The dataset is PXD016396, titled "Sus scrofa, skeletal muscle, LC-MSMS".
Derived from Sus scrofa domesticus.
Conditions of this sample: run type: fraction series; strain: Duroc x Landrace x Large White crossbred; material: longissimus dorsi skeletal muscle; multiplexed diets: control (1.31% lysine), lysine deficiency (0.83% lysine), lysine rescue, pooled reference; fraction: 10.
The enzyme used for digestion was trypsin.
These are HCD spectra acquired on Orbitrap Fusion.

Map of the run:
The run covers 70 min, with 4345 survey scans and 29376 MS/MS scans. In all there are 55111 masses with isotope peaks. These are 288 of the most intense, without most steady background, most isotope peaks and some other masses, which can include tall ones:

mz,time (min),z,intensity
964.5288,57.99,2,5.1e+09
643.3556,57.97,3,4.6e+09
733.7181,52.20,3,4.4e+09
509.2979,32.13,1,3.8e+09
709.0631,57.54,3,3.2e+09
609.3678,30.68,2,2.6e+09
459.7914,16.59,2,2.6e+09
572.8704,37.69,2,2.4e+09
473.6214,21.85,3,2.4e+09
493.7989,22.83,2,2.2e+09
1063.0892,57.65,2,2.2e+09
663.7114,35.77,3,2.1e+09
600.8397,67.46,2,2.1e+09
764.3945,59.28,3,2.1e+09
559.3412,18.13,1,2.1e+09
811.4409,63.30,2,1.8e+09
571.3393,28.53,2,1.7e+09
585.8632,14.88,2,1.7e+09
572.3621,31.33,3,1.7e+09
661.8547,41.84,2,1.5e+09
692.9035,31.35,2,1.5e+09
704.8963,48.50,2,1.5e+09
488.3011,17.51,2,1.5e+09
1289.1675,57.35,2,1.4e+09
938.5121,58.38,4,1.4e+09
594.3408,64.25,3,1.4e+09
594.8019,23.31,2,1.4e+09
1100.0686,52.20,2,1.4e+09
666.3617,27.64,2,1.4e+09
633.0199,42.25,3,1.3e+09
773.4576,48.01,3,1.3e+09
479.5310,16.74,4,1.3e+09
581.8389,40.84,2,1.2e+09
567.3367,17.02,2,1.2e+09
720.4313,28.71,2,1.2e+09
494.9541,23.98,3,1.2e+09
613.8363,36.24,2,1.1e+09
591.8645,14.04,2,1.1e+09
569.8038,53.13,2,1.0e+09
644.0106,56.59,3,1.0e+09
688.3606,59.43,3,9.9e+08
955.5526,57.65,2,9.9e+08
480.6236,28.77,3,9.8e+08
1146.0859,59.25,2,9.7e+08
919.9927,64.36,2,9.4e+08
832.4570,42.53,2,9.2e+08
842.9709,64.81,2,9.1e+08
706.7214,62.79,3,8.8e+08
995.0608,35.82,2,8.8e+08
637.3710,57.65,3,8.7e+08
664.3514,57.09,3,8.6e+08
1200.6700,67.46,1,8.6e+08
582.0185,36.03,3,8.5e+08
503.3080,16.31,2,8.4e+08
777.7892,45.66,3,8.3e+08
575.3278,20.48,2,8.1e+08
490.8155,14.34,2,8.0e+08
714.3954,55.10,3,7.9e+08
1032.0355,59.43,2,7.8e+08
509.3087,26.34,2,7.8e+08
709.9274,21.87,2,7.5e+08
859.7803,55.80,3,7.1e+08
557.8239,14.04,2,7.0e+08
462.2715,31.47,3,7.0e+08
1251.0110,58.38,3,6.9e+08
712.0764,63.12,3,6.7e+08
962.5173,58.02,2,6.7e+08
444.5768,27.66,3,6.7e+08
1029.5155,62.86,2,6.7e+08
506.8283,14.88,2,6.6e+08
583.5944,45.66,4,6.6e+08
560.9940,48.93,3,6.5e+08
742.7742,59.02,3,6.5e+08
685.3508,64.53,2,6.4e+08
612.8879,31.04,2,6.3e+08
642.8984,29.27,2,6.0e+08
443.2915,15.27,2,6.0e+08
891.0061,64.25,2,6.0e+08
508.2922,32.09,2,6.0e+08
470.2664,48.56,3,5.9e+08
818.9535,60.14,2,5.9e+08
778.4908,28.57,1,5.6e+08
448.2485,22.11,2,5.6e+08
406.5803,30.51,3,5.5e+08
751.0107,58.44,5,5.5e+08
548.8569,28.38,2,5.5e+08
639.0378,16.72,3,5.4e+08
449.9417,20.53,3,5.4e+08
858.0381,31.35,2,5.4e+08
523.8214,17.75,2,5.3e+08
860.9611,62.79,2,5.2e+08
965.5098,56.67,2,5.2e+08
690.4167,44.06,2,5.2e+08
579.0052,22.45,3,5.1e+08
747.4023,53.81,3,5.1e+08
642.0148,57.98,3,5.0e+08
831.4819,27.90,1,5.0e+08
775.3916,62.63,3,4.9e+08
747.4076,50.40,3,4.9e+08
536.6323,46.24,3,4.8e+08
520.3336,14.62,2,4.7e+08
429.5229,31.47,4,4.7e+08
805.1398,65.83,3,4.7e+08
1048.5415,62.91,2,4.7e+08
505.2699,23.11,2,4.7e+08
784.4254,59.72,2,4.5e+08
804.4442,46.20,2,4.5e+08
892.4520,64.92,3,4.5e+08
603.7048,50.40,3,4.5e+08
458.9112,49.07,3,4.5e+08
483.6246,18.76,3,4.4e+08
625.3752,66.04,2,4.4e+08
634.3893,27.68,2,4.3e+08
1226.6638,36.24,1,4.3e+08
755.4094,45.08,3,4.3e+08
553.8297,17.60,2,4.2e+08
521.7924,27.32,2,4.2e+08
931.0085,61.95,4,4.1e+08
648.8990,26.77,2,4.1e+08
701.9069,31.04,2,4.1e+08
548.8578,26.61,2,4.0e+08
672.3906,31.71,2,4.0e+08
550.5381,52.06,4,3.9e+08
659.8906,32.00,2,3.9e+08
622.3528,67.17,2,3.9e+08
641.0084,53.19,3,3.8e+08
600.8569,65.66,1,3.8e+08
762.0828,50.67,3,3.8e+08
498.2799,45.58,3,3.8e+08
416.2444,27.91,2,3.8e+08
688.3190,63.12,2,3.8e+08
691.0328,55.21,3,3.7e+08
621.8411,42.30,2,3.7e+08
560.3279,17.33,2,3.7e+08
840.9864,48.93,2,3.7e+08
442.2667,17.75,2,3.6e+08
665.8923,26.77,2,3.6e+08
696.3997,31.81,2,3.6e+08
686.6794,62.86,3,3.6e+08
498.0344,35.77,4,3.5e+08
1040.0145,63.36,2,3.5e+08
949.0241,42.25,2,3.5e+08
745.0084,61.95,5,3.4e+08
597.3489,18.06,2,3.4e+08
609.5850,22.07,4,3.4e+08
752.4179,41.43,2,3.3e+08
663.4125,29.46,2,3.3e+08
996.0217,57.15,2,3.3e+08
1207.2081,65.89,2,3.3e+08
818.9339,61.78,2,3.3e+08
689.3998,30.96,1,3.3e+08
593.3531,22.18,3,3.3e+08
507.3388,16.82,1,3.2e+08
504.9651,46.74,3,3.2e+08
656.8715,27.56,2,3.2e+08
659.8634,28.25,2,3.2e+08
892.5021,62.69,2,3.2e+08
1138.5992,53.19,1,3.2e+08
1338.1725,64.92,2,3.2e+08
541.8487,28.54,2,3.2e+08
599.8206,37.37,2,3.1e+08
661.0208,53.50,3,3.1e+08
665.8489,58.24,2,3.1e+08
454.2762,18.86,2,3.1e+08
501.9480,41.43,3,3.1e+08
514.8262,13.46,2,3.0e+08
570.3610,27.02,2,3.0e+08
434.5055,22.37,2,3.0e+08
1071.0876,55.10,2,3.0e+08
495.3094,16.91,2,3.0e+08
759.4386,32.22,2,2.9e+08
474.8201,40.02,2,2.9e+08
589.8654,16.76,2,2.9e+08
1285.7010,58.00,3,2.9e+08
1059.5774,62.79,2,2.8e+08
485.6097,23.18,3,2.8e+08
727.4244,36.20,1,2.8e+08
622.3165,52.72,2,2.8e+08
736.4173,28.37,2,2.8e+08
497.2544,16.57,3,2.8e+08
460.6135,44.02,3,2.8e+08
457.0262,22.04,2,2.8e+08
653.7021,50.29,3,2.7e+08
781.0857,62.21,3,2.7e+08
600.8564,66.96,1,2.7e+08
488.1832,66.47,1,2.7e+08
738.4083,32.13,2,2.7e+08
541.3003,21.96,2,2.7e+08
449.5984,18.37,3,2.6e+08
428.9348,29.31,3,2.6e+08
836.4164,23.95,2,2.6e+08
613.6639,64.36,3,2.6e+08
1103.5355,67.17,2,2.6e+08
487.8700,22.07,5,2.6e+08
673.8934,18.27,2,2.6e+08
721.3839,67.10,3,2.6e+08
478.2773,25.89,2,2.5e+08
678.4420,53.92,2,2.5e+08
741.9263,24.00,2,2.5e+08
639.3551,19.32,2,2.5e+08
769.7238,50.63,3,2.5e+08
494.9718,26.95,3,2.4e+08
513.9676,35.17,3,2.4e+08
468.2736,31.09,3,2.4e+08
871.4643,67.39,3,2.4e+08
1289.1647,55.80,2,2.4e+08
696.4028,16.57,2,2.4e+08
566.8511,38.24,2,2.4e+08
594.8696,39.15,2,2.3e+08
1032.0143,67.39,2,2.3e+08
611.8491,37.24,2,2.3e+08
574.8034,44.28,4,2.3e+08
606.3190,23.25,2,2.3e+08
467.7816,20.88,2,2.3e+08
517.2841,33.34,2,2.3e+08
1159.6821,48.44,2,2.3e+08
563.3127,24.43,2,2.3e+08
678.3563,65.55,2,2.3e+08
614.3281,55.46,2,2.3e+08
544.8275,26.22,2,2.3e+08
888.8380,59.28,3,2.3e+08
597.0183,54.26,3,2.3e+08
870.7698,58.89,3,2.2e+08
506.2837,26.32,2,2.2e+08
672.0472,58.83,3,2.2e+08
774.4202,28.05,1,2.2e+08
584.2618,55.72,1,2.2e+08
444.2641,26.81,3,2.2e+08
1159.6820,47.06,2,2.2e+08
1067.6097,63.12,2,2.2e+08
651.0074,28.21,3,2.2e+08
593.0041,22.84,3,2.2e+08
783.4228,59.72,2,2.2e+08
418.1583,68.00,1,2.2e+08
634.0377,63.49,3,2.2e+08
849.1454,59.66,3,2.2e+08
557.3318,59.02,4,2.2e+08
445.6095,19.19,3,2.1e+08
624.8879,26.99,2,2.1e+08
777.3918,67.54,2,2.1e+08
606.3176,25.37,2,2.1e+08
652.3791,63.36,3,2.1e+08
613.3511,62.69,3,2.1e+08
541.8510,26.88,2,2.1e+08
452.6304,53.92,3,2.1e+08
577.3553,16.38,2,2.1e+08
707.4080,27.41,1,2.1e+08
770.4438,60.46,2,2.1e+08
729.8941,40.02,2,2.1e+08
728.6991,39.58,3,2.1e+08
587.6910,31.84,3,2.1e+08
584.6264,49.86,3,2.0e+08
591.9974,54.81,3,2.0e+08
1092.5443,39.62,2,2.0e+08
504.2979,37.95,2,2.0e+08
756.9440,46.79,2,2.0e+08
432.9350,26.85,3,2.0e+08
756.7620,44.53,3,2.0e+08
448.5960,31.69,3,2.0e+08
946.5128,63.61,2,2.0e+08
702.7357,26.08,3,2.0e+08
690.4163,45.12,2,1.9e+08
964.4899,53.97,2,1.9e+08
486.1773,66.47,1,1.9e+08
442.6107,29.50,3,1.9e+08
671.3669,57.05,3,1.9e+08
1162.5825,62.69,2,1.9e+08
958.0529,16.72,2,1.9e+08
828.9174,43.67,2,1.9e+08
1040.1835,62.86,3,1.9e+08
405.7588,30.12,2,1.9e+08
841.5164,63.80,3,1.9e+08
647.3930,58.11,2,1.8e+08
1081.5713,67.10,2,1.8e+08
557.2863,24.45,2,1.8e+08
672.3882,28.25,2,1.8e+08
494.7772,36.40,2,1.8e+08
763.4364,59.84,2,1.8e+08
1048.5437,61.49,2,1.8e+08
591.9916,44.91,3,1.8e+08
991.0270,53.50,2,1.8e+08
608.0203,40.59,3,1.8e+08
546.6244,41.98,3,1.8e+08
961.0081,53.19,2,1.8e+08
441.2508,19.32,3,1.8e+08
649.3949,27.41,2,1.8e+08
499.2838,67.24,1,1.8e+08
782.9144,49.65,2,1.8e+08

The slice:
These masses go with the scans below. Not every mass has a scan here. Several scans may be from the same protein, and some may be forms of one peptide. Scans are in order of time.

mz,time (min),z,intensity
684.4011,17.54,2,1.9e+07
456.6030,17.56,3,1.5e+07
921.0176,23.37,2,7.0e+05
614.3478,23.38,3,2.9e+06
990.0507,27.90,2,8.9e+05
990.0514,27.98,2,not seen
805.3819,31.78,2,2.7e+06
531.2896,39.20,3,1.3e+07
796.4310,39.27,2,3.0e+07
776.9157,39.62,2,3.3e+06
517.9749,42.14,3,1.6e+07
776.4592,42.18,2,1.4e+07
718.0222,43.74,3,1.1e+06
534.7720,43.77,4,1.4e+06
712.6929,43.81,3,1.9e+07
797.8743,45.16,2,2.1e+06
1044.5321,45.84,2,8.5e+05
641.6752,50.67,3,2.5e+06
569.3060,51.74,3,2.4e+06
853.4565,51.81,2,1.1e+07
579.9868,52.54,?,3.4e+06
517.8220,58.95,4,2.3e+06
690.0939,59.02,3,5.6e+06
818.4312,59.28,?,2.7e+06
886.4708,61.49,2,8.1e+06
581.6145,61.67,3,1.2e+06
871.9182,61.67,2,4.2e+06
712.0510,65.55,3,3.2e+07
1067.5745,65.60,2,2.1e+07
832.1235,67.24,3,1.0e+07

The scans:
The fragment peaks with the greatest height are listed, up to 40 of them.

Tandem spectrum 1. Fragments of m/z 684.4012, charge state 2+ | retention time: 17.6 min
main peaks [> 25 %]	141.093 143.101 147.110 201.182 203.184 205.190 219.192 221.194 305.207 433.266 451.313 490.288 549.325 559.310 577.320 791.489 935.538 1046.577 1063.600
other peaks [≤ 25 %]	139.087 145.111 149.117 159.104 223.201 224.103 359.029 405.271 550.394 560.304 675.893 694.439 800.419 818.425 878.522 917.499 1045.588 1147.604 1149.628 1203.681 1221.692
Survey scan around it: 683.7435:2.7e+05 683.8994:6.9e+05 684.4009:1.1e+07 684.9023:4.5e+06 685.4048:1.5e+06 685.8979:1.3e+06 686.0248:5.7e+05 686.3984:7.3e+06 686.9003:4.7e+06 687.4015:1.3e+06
Best candidate: (itraq8)-QGSPGSVK(itraq8) (prob. 99%)
Source protein: Collagen alpha-3(VI) chain (COL6A3, A0A8D0XST9)
Fragment ions: 405.271 a1, 433.266 b1, 451.313 y1, 490.288 b2, 549.325 a3, 550.394 y2, 559.310 b3-18, 560.304 b3-17, 577.320 b3, 675.893 precursor-17^2, 694.439 y4, 791.489 y5, 800.419 b6-18, 818.425 b6, 878.522 y6, 917.499 b7, 935.538 y7

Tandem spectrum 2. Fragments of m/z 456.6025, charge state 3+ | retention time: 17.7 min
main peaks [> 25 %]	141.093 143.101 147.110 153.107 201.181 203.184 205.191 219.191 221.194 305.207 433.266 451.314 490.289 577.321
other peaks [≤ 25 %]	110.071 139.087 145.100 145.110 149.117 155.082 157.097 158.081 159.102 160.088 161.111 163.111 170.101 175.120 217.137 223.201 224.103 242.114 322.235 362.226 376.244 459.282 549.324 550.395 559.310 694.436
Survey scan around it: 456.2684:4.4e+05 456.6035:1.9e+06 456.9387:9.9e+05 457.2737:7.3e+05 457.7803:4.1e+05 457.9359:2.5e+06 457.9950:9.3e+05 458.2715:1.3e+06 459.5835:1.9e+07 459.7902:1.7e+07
The same neutral mass as scan 1, in a different charge state and at about the same time. Recurring here: scan 1's b1, b2, b3, y1 and y4.
Best candidate: (itraq8)-QGSPGSVK(itraq8) (prob. 99%)
Source protein: Collagen alpha-3(VI) chain (COL6A3, A0A8D0XST9)
Fragment ions: 224.103 internal-GSP-18, 242.114 internal-GSP, 433.266 b1, 451.314 y1, 490.289 b2, 549.324 a3, 559.310 b3-18, 577.321 b3, 694.436 y4

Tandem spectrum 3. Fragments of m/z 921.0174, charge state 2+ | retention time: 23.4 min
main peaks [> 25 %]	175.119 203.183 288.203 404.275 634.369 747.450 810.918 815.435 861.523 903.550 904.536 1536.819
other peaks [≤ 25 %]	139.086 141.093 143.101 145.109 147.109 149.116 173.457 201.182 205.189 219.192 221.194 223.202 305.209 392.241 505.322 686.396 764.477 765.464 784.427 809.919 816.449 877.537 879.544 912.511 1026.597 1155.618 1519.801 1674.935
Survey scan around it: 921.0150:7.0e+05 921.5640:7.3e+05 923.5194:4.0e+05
Best candidate: (itraq8)-SSK(itraq8)DEVQNAVR (prob. 99%)
Source protein: Collagen alpha-3(VI) chain (COL6A3, A0A8D0XST9)
Fragment ions: 175.119 y1, 305.209 cleaved tag, 392.241 b1, 686.396 y6, 784.427 b9^2, 815.435 y7, 912.511 precursor-17^2, 1026.597 b4

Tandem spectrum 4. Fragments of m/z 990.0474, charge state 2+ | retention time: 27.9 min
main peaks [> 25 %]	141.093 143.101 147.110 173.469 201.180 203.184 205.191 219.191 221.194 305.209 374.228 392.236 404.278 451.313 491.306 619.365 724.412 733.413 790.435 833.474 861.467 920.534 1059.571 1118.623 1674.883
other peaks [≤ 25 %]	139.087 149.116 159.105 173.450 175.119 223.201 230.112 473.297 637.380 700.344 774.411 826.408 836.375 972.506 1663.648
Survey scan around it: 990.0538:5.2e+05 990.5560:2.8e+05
Best candidate: (itraq8)-SVQNGAPTPVSGEK(itraq8) (prob. 99%)
Source protein: Collagen alpha-3(VI) chain (COL6A3, A0A8D0XST9)
Fragment ions: 305.209 cleaved tag, 451.313 y1, 473.297 b2-18, 491.306 b2, 619.365 b3, 637.380 y3, 724.412 y4, 733.413 b4, 790.435 b5, 833.474 a6, 861.467 b6, 920.534 y6, 1059.571 b8, 1118.623 y8

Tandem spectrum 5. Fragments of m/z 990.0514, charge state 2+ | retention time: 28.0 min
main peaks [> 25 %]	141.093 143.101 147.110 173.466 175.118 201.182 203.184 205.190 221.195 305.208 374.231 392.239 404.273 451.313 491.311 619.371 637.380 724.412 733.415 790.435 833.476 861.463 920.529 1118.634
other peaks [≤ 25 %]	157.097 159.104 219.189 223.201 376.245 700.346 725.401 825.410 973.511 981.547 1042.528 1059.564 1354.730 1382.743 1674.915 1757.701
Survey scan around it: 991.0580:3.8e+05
The same precursor as scan 4 and at about the same time. Shared peaks include scan 4's b5, b6, b8, y1, y3, y4, y6 and y8.
Best candidate: (itraq8)-SVQNGAPTPVSGEK(itraq8) (prob. 99%)
Source protein: Collagen alpha-3(VI) chain (COL6A3, A0A8D0XST9)
Fragment ions: 392.239 b1, 451.313 y1, 491.311 b2, 619.371 b3, 637.380 y3, 724.412 y4, 733.415 b4, 790.435 b5, 833.476 a6, 861.463 b6, 920.529 y6, 981.547 precursor-17^2, 1042.528 b8-17, 1059.564 b8, 1118.634 y8, 1382.743 b12-17

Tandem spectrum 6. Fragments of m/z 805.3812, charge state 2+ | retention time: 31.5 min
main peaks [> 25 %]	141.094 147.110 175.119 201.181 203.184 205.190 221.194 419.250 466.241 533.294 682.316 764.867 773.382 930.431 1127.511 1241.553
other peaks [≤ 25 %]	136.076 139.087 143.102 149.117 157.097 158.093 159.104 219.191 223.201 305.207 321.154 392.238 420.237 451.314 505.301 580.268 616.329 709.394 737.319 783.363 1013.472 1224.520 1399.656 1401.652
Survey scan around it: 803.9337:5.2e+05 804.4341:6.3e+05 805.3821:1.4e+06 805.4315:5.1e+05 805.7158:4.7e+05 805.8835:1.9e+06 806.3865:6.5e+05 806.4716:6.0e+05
Best candidate: (itraq8)-NNM(ox)FTSEAGYR (prob. 99%)
Source protein: Collagen alpha-3(VI) chain (COL6A3, A0A8D0XST9)
Fragment ions: 136.076 Imm-Y, 158.093 y1-17, 175.119 y1, 321.154 y2-17, 466.241 y4, 505.301 a2, 533.294 b2, 682.316 y6, 773.382 precursor-64^2, 783.363 y7, 930.431 y8, 1013.472 y9-64, 1127.511 y10-64

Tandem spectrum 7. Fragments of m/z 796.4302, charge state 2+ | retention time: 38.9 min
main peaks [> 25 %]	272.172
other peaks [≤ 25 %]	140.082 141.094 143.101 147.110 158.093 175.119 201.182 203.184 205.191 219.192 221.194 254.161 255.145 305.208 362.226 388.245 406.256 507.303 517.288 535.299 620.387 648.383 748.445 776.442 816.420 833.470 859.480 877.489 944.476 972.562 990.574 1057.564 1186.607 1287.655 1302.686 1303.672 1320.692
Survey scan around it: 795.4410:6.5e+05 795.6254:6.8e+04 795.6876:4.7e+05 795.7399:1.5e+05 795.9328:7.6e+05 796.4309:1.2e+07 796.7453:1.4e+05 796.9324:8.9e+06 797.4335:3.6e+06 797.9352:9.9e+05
Best candidate: (itraq8)-TELQTITNDPR (prob. 99%)
Source protein: Collagen alpha-3(VI) chain (COL6A3, A0A8D0XST9)
Fragment ions: 158.093 y1-17, 175.119 y1, 254.161 y2-18, 255.145 y2-17, 272.172 y2, 406.256 b1, 507.303 a2, 517.288 b2-18, 535.299 b2, 620.387 a3, 648.383 b3, 748.445 a4, 776.442 b4, 816.420 y7, 859.480 b5-18, 877.489 b5, 944.476 y8, 972.562 b6-18, 990.574 b6, 1057.564 y9, 1186.607 y10, 1302.686 b9-18, 1303.672 b9-17, 1320.692 b9

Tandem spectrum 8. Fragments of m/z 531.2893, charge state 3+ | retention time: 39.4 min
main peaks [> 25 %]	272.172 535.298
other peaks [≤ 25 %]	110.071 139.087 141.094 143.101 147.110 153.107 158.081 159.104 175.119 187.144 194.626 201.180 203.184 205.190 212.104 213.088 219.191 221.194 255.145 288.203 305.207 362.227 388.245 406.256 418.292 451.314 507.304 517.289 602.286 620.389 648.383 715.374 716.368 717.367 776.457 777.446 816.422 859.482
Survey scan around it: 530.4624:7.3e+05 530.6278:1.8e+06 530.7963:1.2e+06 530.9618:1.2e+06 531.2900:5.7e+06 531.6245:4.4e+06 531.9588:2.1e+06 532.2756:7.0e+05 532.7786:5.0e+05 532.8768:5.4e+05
Same neutral mass as scan 7, at another charge and at about the same time. Recurring here: scan 7's b1, b2, b3, b4, y1, y2 and y7.
Best candidate: (itraq8)-TELQTITNDPR (prob. 99%)
Source protein: Collagen alpha-3(VI) chain (COL6A3, A0A8D0XST9)
Fragment ions: 175.119 y1, 213.088 internal-DP, 255.145 y2-17, 272.172 y2, 406.256 b1, 507.304 a2, 517.289 b2-18, 535.298 b2, 602.286 y5, 620.389 a3, 648.383 b3, 715.374 y6, 776.457 b4, 816.422 y7, 859.482 b5-18

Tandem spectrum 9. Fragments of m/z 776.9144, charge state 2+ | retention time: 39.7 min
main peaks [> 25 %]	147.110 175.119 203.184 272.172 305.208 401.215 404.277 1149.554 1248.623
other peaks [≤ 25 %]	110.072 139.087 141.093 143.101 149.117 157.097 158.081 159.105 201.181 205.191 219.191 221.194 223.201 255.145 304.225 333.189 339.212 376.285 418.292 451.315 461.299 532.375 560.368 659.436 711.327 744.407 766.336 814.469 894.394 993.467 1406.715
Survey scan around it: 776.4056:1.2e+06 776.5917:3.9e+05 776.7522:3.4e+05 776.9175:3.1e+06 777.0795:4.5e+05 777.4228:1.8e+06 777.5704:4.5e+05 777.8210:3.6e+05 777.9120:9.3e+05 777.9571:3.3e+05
Best candidate: (itraq8)-VGVVQYSDEPR (prob. 99%)
Source protein: Collagen alpha-3(VI) chain (COL6A3, A0A8D0XST9)
Fragment ions: 157.097 internal-GV, 175.119 y1, 255.145 y2-17, 272.172 y2, 376.285 a1, 401.215 y3, 404.277 b1, 461.299 b2, 532.375 a3, 560.368 b3, 659.436 b4, 766.336 y6, 894.394 y7, 993.467 y8, 1149.554 y10

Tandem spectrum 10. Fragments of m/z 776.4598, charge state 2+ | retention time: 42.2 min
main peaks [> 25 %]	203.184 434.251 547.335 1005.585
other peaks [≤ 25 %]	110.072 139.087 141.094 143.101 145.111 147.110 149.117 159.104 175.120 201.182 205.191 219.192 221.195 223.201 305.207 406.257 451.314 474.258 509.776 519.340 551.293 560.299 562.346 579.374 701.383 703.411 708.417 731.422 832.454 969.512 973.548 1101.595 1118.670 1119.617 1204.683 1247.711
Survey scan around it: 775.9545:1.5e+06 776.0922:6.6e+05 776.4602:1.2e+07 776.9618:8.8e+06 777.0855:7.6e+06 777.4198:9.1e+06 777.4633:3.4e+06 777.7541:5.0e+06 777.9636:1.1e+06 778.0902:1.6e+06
Best candidate: (itraq8)-ELPSLEQK(itraq8) (prob. 99%)
Source protein: Collagen alpha-3(VI) chain (COL6A3, A0A8D0XST9)
Fragment ions: 406.257 a1, 434.251 b1, 451.314 y1, 519.340 a2, 547.335 b2, 562.346 y2-17, 579.374 y2, 708.417 y3, 731.422 b4, 973.548 b6, 1005.585 y6, 1101.595 b7, 1118.670 y7

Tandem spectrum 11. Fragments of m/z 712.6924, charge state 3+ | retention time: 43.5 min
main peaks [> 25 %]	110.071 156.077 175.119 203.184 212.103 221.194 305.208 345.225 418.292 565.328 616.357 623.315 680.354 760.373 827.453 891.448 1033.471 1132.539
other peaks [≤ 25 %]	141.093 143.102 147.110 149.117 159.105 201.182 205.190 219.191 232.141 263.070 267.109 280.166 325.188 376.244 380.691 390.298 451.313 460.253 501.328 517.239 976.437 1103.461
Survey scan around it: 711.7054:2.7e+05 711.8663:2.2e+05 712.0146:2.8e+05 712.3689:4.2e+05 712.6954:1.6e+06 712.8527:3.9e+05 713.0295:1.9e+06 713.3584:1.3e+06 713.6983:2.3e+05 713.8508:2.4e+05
Best candidate: (itraq8)-IM(ox)DPNIVGSEHYDVAR (prob. 99%)
Source protein: ATP synthase subunit beta (ATP5F1B, K7GLT8)
Fragment ions: 110.071 Imm-H, 175.119 y1, 212.103 internal-PN, 263.070 internal-M(ox)D, 267.109 internal-EH, 325.188 internal-PNI, 345.225 y3, 380.691 y6^2, 390.298 a1, 418.292 b1, 460.253 y4, 517.239 y9^2, 565.328 b2, 616.357 b3-64, 623.315 y5, 680.354 b3, 760.373 y6, 827.453 b5-64, 891.448 b5, 1033.471 y9, 1132.539 y10

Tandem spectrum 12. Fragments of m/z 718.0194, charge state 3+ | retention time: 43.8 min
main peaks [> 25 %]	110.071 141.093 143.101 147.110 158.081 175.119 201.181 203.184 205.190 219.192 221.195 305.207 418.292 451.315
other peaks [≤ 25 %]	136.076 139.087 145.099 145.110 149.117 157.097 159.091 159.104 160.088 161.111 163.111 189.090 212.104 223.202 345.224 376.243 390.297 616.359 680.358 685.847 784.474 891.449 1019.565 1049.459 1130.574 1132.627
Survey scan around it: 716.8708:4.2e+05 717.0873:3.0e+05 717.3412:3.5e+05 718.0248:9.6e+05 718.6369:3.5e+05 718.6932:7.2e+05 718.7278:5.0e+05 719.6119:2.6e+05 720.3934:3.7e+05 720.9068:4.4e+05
Best candidate: (itraq8)-IM(ox)DPNIVGSEH(ox)YDVAR (prob. 35%); or anything else (prob. 65%)
Source protein: ATP synthase subunit beta (ATP5F1B, K7GLT8), if the peptide is right
Fragment ions: 110.071 Imm-H, 136.076 Imm-Y, 175.119 y1, 345.224 y3, 390.297 a1, 418.292 b1, 616.359 b3-64, 680.358 b3, 891.449 b5, 1049.459 y9

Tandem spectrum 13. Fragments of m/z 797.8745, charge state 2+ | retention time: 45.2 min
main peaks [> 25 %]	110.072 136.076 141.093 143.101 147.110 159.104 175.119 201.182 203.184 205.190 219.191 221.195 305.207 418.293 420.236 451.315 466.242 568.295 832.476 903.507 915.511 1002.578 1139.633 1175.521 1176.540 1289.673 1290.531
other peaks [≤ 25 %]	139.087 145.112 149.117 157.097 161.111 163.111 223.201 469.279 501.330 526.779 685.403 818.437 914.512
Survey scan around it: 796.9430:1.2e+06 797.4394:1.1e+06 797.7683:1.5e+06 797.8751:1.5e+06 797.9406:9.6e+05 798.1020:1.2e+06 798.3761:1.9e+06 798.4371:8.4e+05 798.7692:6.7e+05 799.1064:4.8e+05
Best candidate: (itraq8)-N(deam)NMFTSEAGYR (prob. 45%); or anything else (prob. 55%)
Source protein: Collagen alpha-3(VI) chain (COL6A3, A0A8D0XST9), if the peptide is right
Fragment ions: 136.076 Imm-Y, 175.119 y1, 420.236 b1, 466.242 y4, 1175.521 y10

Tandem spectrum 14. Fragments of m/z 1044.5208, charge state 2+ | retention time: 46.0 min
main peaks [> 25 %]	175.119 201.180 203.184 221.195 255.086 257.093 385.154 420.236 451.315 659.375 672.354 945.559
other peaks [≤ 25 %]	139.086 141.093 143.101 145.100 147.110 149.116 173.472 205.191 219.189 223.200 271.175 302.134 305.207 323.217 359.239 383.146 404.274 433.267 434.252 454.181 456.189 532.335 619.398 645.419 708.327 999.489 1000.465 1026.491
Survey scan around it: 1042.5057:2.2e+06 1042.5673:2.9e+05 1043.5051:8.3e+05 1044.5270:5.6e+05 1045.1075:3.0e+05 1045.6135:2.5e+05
Best candidate: (itraq8)-QC(cam)DWFQGDQPAK(itraq8) (prob. 90%)
Source protein: Collagen alpha-3(VI) chain (COL6A3, A0A8D0XST9)
Fragment ions: 433.267 b1, 451.315 y1, 619.398 y3, 708.327 b3

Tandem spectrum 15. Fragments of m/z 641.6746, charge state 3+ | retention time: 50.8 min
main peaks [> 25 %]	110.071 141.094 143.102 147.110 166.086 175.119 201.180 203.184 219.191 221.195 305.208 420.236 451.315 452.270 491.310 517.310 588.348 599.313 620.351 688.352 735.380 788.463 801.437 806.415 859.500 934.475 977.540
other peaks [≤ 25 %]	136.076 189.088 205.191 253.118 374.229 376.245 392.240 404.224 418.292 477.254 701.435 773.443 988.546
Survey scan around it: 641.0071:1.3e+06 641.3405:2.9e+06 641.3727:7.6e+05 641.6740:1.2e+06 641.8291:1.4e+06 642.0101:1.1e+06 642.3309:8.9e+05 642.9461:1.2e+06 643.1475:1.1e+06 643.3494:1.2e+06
Best candidate: (itraq8)-SVEDAQEASLALTQR selected as M+1 (prob. 99%)
Source protein: Collagen alpha-3(VI) chain (COL6A3, A0A8D0XST9)
Fragment ions: 175.119 y1, 392.240 b1, 404.224 y3, 491.310 b2, 517.310 y4, 588.348 y5, 620.351 b3, 701.435 y6, 735.380 b4, 788.463 y7, 806.415 b5, 859.500 y8, 934.475 b6, 988.546 y9

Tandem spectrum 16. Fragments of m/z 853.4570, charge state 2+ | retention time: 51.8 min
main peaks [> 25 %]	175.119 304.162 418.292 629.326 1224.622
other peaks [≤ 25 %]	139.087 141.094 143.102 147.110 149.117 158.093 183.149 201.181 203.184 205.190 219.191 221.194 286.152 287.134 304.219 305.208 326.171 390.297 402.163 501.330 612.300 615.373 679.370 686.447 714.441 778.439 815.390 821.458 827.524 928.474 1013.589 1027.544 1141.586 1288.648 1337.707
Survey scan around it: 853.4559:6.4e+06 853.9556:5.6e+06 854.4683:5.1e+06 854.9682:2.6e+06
Best candidate: (itraq8)-IM(ox)NVIGEPIDER (prob. 99%)
Source protein: ATP synthase subunit beta (ATP5F1B, K7GLT8)
Fragment ions: 158.093 y1-17, 175.119 y1, 286.152 y2-18, 287.134 y2-17, 304.162 y2, 326.171 internal-PID, 402.163 y3-17, 612.300 y5-17, 615.373 b3-64, 629.326 y5, 679.370 b3, 714.441 b4-64, 778.439 b4, 815.390 y7, 821.458 precursor-64^2, 928.474 y8, 1013.589 b7-64, 1027.544 y9, 1141.586 y10, 1224.622 y11-64

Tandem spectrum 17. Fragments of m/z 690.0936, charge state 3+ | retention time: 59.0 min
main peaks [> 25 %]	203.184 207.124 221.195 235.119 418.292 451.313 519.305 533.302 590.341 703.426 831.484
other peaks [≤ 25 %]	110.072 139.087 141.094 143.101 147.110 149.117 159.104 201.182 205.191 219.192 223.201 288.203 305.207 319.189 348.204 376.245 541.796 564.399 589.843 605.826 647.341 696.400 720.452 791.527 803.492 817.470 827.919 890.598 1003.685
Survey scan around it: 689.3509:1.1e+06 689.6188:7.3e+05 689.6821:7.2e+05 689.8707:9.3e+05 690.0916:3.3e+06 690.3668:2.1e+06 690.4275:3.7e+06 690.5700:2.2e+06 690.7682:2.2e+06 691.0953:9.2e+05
Best candidate: (itraq8)-IGDLQPHIVNLLK(itraq8) (prob. 99%)
Source protein: Collagen alpha-3(VI) chain (COL6A3, A0A8D0XST9)
Fragment ions: 110.072 Imm-H, 207.124 internal-PH-28, 235.119 internal-PH, 348.204 internal-PHI, 418.292 b1, 451.313 y1, 533.302 b7^2, 564.399 y2, 589.843 b8^2, 590.341 b3, 696.400 b10^2, 703.426 b4, 791.527 y4, 803.492 a5, 817.470 y12-17^2, 831.484 b5, 890.598 y5, 1003.685 y6

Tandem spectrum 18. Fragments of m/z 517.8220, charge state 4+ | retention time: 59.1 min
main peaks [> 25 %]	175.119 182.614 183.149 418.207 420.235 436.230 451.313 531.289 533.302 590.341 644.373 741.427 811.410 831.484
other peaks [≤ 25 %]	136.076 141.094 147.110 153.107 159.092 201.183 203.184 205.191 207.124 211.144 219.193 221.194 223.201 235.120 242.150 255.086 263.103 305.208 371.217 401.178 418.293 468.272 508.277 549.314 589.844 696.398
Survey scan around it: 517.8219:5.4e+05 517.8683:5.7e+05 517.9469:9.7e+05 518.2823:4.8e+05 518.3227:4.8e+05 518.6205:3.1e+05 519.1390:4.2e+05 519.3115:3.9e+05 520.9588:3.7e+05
The same neutral mass as scan 17, in a different charge state and at about the same time. The peaks in common include that scan's b1, b3, b5, b7^2, b8^2, b10^2 and y1.
Best candidate: (itraq8)-IGDLQPHIVNLLK(itraq8) (prob. 99%)
Source protein: Collagen alpha-3(VI) chain (COL6A3, A0A8D0XST9)
Fragment ions: 418.293 b1, 451.313 y1, 533.302 b7^2, 589.844 b8^2, 590.341 b3, 696.398 b10^2, 831.484 b5

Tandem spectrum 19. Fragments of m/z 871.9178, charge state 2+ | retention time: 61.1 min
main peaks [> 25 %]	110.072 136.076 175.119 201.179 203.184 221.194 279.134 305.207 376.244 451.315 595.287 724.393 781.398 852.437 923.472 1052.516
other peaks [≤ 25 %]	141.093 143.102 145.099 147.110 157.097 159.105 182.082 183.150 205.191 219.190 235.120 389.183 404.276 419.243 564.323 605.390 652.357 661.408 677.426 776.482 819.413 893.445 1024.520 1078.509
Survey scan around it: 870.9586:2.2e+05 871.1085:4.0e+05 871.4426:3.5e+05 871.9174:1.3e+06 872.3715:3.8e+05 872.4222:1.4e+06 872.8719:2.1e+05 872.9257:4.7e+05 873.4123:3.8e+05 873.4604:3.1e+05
Best candidate: (itraq8)-AFEEAAEHFQPY (prob. 99%)
Source protein: Calsequestrin (A0A8D0UHZ0)
Fragment ions: 110.072 Imm-H, 136.076 Imm-Y, 182.082 y1, 279.134 y2, 376.244 b1, 389.183 y3-18, 595.287 b8^2, 652.357 b3, 781.398 b4, 852.437 b5, 923.472 b6, 1024.520 a7, 1052.516 b7

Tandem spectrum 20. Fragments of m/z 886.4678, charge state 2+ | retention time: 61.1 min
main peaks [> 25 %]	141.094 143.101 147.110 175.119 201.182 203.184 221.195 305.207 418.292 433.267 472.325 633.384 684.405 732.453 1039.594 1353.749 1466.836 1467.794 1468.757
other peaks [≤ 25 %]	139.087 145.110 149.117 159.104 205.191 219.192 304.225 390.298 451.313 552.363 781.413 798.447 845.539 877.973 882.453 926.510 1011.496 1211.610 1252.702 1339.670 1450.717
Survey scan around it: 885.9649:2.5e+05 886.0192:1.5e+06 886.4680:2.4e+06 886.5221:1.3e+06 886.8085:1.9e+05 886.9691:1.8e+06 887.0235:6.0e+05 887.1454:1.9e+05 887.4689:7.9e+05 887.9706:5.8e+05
Best candidate: (itraq8)-QQSLETAMSFVAR (prob. 99%)
Source protein: Collagen alpha-3(VI) chain (COL6A3, A0A8D0XST9)
Fragment ions: 175.119 y1, 882.453 y8, 1011.496 y9, 1211.610 y11, 1339.670 y12

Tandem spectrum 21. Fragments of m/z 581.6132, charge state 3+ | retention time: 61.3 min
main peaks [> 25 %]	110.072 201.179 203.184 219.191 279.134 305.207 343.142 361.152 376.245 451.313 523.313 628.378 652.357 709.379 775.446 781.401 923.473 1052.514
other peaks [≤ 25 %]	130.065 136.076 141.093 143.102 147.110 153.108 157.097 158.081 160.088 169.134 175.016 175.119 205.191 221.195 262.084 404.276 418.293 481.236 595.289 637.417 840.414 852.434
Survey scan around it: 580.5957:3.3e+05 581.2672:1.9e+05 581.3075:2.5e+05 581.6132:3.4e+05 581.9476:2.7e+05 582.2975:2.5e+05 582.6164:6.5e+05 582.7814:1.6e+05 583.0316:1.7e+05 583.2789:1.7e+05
The same neutral mass as scan 19, in a different charge state and at about the same time. Recurring here: scan 19's b1, b3, b4, b5, b6, b7, b8^2 and y2.
Best candidate: (itraq8)-AFEEAAEHFQPY (prob. 99%)
Source protein: Calsequestrin (A0A8D0UHZ0)
Fragment ions: 110.072 Imm-H, 136.076 Imm-Y, 279.134 y2, 376.245 b1, 523.313 b2, 595.289 b8^2, 652.357 b3, 781.401 b4, 852.434 b5, 923.473 b6, 1052.514 b7

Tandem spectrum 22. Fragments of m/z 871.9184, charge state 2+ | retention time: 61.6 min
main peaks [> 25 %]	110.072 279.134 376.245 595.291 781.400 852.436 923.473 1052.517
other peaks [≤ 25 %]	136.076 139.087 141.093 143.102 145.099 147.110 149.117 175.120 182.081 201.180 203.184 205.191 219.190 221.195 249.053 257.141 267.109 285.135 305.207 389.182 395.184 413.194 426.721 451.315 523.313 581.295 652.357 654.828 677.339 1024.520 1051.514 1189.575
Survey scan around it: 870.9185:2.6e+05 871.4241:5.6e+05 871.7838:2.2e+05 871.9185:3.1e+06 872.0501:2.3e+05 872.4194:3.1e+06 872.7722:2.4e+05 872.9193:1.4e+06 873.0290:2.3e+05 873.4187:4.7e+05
Same precursor as scan 19. Shared peaks include scan 19's b3, b4, b5, b6, b7, b8^2, y1 and y2.
Best candidate: (itraq8)-AFEEAAEHFQPY (prob. 99%)
Source protein: Calsequestrin (A0A8D0UHZ0)
Fragment ions: 110.072 Imm-H, 136.076 Imm-Y, 182.081 y1, 257.141 internal-HF-28, 267.109 internal-EH, 279.134 y2, 285.135 internal-HF, 376.245 b1, 389.182 y3-18, 413.194 internal-HFQ, 523.313 b2, 595.291 b8^2, 652.357 b3, 781.400 b4, 852.436 b5, 923.473 b6, 1024.520 a7, 1052.517 b7, 1189.575 b8

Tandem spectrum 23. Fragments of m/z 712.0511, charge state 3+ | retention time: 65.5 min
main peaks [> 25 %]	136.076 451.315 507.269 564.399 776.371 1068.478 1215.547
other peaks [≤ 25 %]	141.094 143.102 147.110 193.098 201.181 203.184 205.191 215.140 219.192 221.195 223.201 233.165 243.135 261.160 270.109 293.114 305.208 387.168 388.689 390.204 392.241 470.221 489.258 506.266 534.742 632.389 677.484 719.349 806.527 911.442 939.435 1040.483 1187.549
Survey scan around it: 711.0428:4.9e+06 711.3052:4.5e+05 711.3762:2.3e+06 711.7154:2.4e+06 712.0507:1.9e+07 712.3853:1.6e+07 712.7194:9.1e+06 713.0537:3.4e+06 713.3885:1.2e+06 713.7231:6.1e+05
Best candidate: (itraq8)-SDPDGYEFLEILK(itraq8) (prob. 99%)
Source protein: Calsequestrin (A0A8D0UHZ0)
Fragment ions: 136.076 Imm-Y, 215.140 internal-LE-28, 233.165 internal-FL-28, 243.135 internal-LE, 261.160 internal-FL, 270.109 internal-PDG, 293.114 internal-YE, 390.204 internal-EFL, 392.241 b1, 451.315 y1, 489.258 b2-18, 507.269 b2, 564.399 y2, 677.484 y3, 719.349 b4, 776.371 b5, 806.527 y4, 911.442 a6, 939.435 b6, 1040.483 a7, 1068.478 b7, 1187.549 a8, 1215.547 b8

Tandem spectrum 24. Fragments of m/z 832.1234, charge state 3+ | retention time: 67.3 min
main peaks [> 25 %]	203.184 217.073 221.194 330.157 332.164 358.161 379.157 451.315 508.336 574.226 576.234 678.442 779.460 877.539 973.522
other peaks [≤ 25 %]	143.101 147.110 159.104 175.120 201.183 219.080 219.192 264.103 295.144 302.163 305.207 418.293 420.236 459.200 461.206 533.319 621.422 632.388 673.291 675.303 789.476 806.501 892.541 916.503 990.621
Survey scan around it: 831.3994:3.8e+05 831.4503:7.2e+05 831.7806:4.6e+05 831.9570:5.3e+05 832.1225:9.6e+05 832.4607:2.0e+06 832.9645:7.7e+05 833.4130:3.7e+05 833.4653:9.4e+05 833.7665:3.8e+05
Best candidate: (itraq8)-DIVFLVDGSSALGPANFQAIR (prob. 90%)
Source protein: Collagen alpha-3(VI) chain (COL6A3, A0A8D0XST9)
Fragment ions: 175.120 y1, 420.236 b1, 533.319 b2, 632.388 b3, 779.460 b4, 892.541 b5, 916.503 y8, 973.522 y9

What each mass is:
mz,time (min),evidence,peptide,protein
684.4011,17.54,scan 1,(itraq8)-QGSPGSVK(itraq8),COL6A3
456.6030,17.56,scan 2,(itraq8)-QGSPGSVK(itraq8),COL6A3
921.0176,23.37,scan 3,(itraq8)-SSK(itraq8)DEVQNAVR,COL6A3
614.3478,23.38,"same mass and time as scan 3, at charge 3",(itraq8)-SSK(itraq8)DEVQNAVR,COL6A3
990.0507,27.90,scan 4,(itraq8)-SVQNGAPTPVSGEK(itraq8),COL6A3
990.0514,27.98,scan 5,(itraq8)-SVQNGAPTPVSGEK(itraq8),COL6A3
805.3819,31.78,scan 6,(itraq8)-NNM(ox)FTSEAGYR,COL6A3
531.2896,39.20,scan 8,(itraq8)-TELQTITNDPR,COL6A3
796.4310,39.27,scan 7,(itraq8)-TELQTITNDPR,COL6A3
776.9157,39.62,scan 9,(itraq8)-VGVVQYSDEPR,COL6A3
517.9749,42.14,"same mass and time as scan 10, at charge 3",(itraq8)-ELPSLEQK(itraq8),COL6A3
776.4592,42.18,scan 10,(itraq8)-ELPSLEQK(itraq8),COL6A3
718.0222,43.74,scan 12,(itraq8)-IM(ox)DPNIVGSEH(ox)YDVAR (only a guess),"ATP5F1B, if the peptide is right"
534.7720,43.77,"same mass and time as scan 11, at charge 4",(itraq8)-IM(ox)DPNIVGSEHYDVAR,ATP5F1B
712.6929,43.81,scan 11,(itraq8)-IM(ox)DPNIVGSEHYDVAR,ATP5F1B
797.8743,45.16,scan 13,(itraq8)-N(deam)NMFTSEAGYR (only a guess),"COL6A3, if the peptide is right"
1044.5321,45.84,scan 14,(itraq8)-QC(cam)DWFQGDQPAK(itraq8),COL6A3
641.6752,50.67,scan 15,(itraq8)-SVEDAQEASLALTQR selected as M+1,COL6A3
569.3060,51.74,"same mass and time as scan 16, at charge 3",(itraq8)-IM(ox)NVIGEPIDER,ATP5F1B
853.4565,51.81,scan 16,(itraq8)-IM(ox)NVIGEPIDER,ATP5F1B
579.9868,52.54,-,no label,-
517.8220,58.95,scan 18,(itraq8)-IGDLQPHIVNLLK(itraq8),COL6A3
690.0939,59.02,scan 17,(itraq8)-IGDLQPHIVNLLK(itraq8),COL6A3
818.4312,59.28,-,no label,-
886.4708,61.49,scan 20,(itraq8)-QQSLETAMSFVAR,COL6A3
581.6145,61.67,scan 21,(itraq8)-AFEEAAEHFQPY,Calsequestrin (A0A8D0UHZ0)
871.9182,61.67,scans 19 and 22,(itraq8)-AFEEAAEHFQPY,Calsequestrin (A0A8D0UHZ0)
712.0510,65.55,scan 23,(itraq8)-SDPDGYEFLEILK(itraq8),Calsequestrin (A0A8D0UHZ0)
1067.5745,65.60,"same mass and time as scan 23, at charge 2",(itraq8)-SDPDGYEFLEILK(itraq8),Calsequestrin (A0A8D0UHZ0)
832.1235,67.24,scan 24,(itraq8)-DIVFLVDGSSALGPANFQAIR,COL6A3

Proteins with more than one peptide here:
- Scans 1, 2, 3, 4, 5, 6, 7, 8, 9, 10, 14, 15, 17, 18, 20 and 24: 12 peptides of Collagen alpha-3(VI) chain (COL6A3, A0A8D0XST9). These scans cover residues 280-290, 444-464, 533-543, 1001-1027, 1289-1299, 1395-1402, 1580-1590, 1754-1768, 1938-1945, 2483-2495 and 2834-2845 of its 3191 residues. Scan 13 may belong here too.
- Scans 11 and 16: 2 peptides of ATP synthase subunit beta (ATP5F1B, K7GLT8). These scans cover residues 186-197 and 449-464 of its 570 residues. Scan 12 may belong here too.
- Scans 19, 21, 22 and 23: 2 peptides of Calsequestrin (A0A8D0UHZ0). These scans cover residues 181-192 and 277-289 of its 409 residues.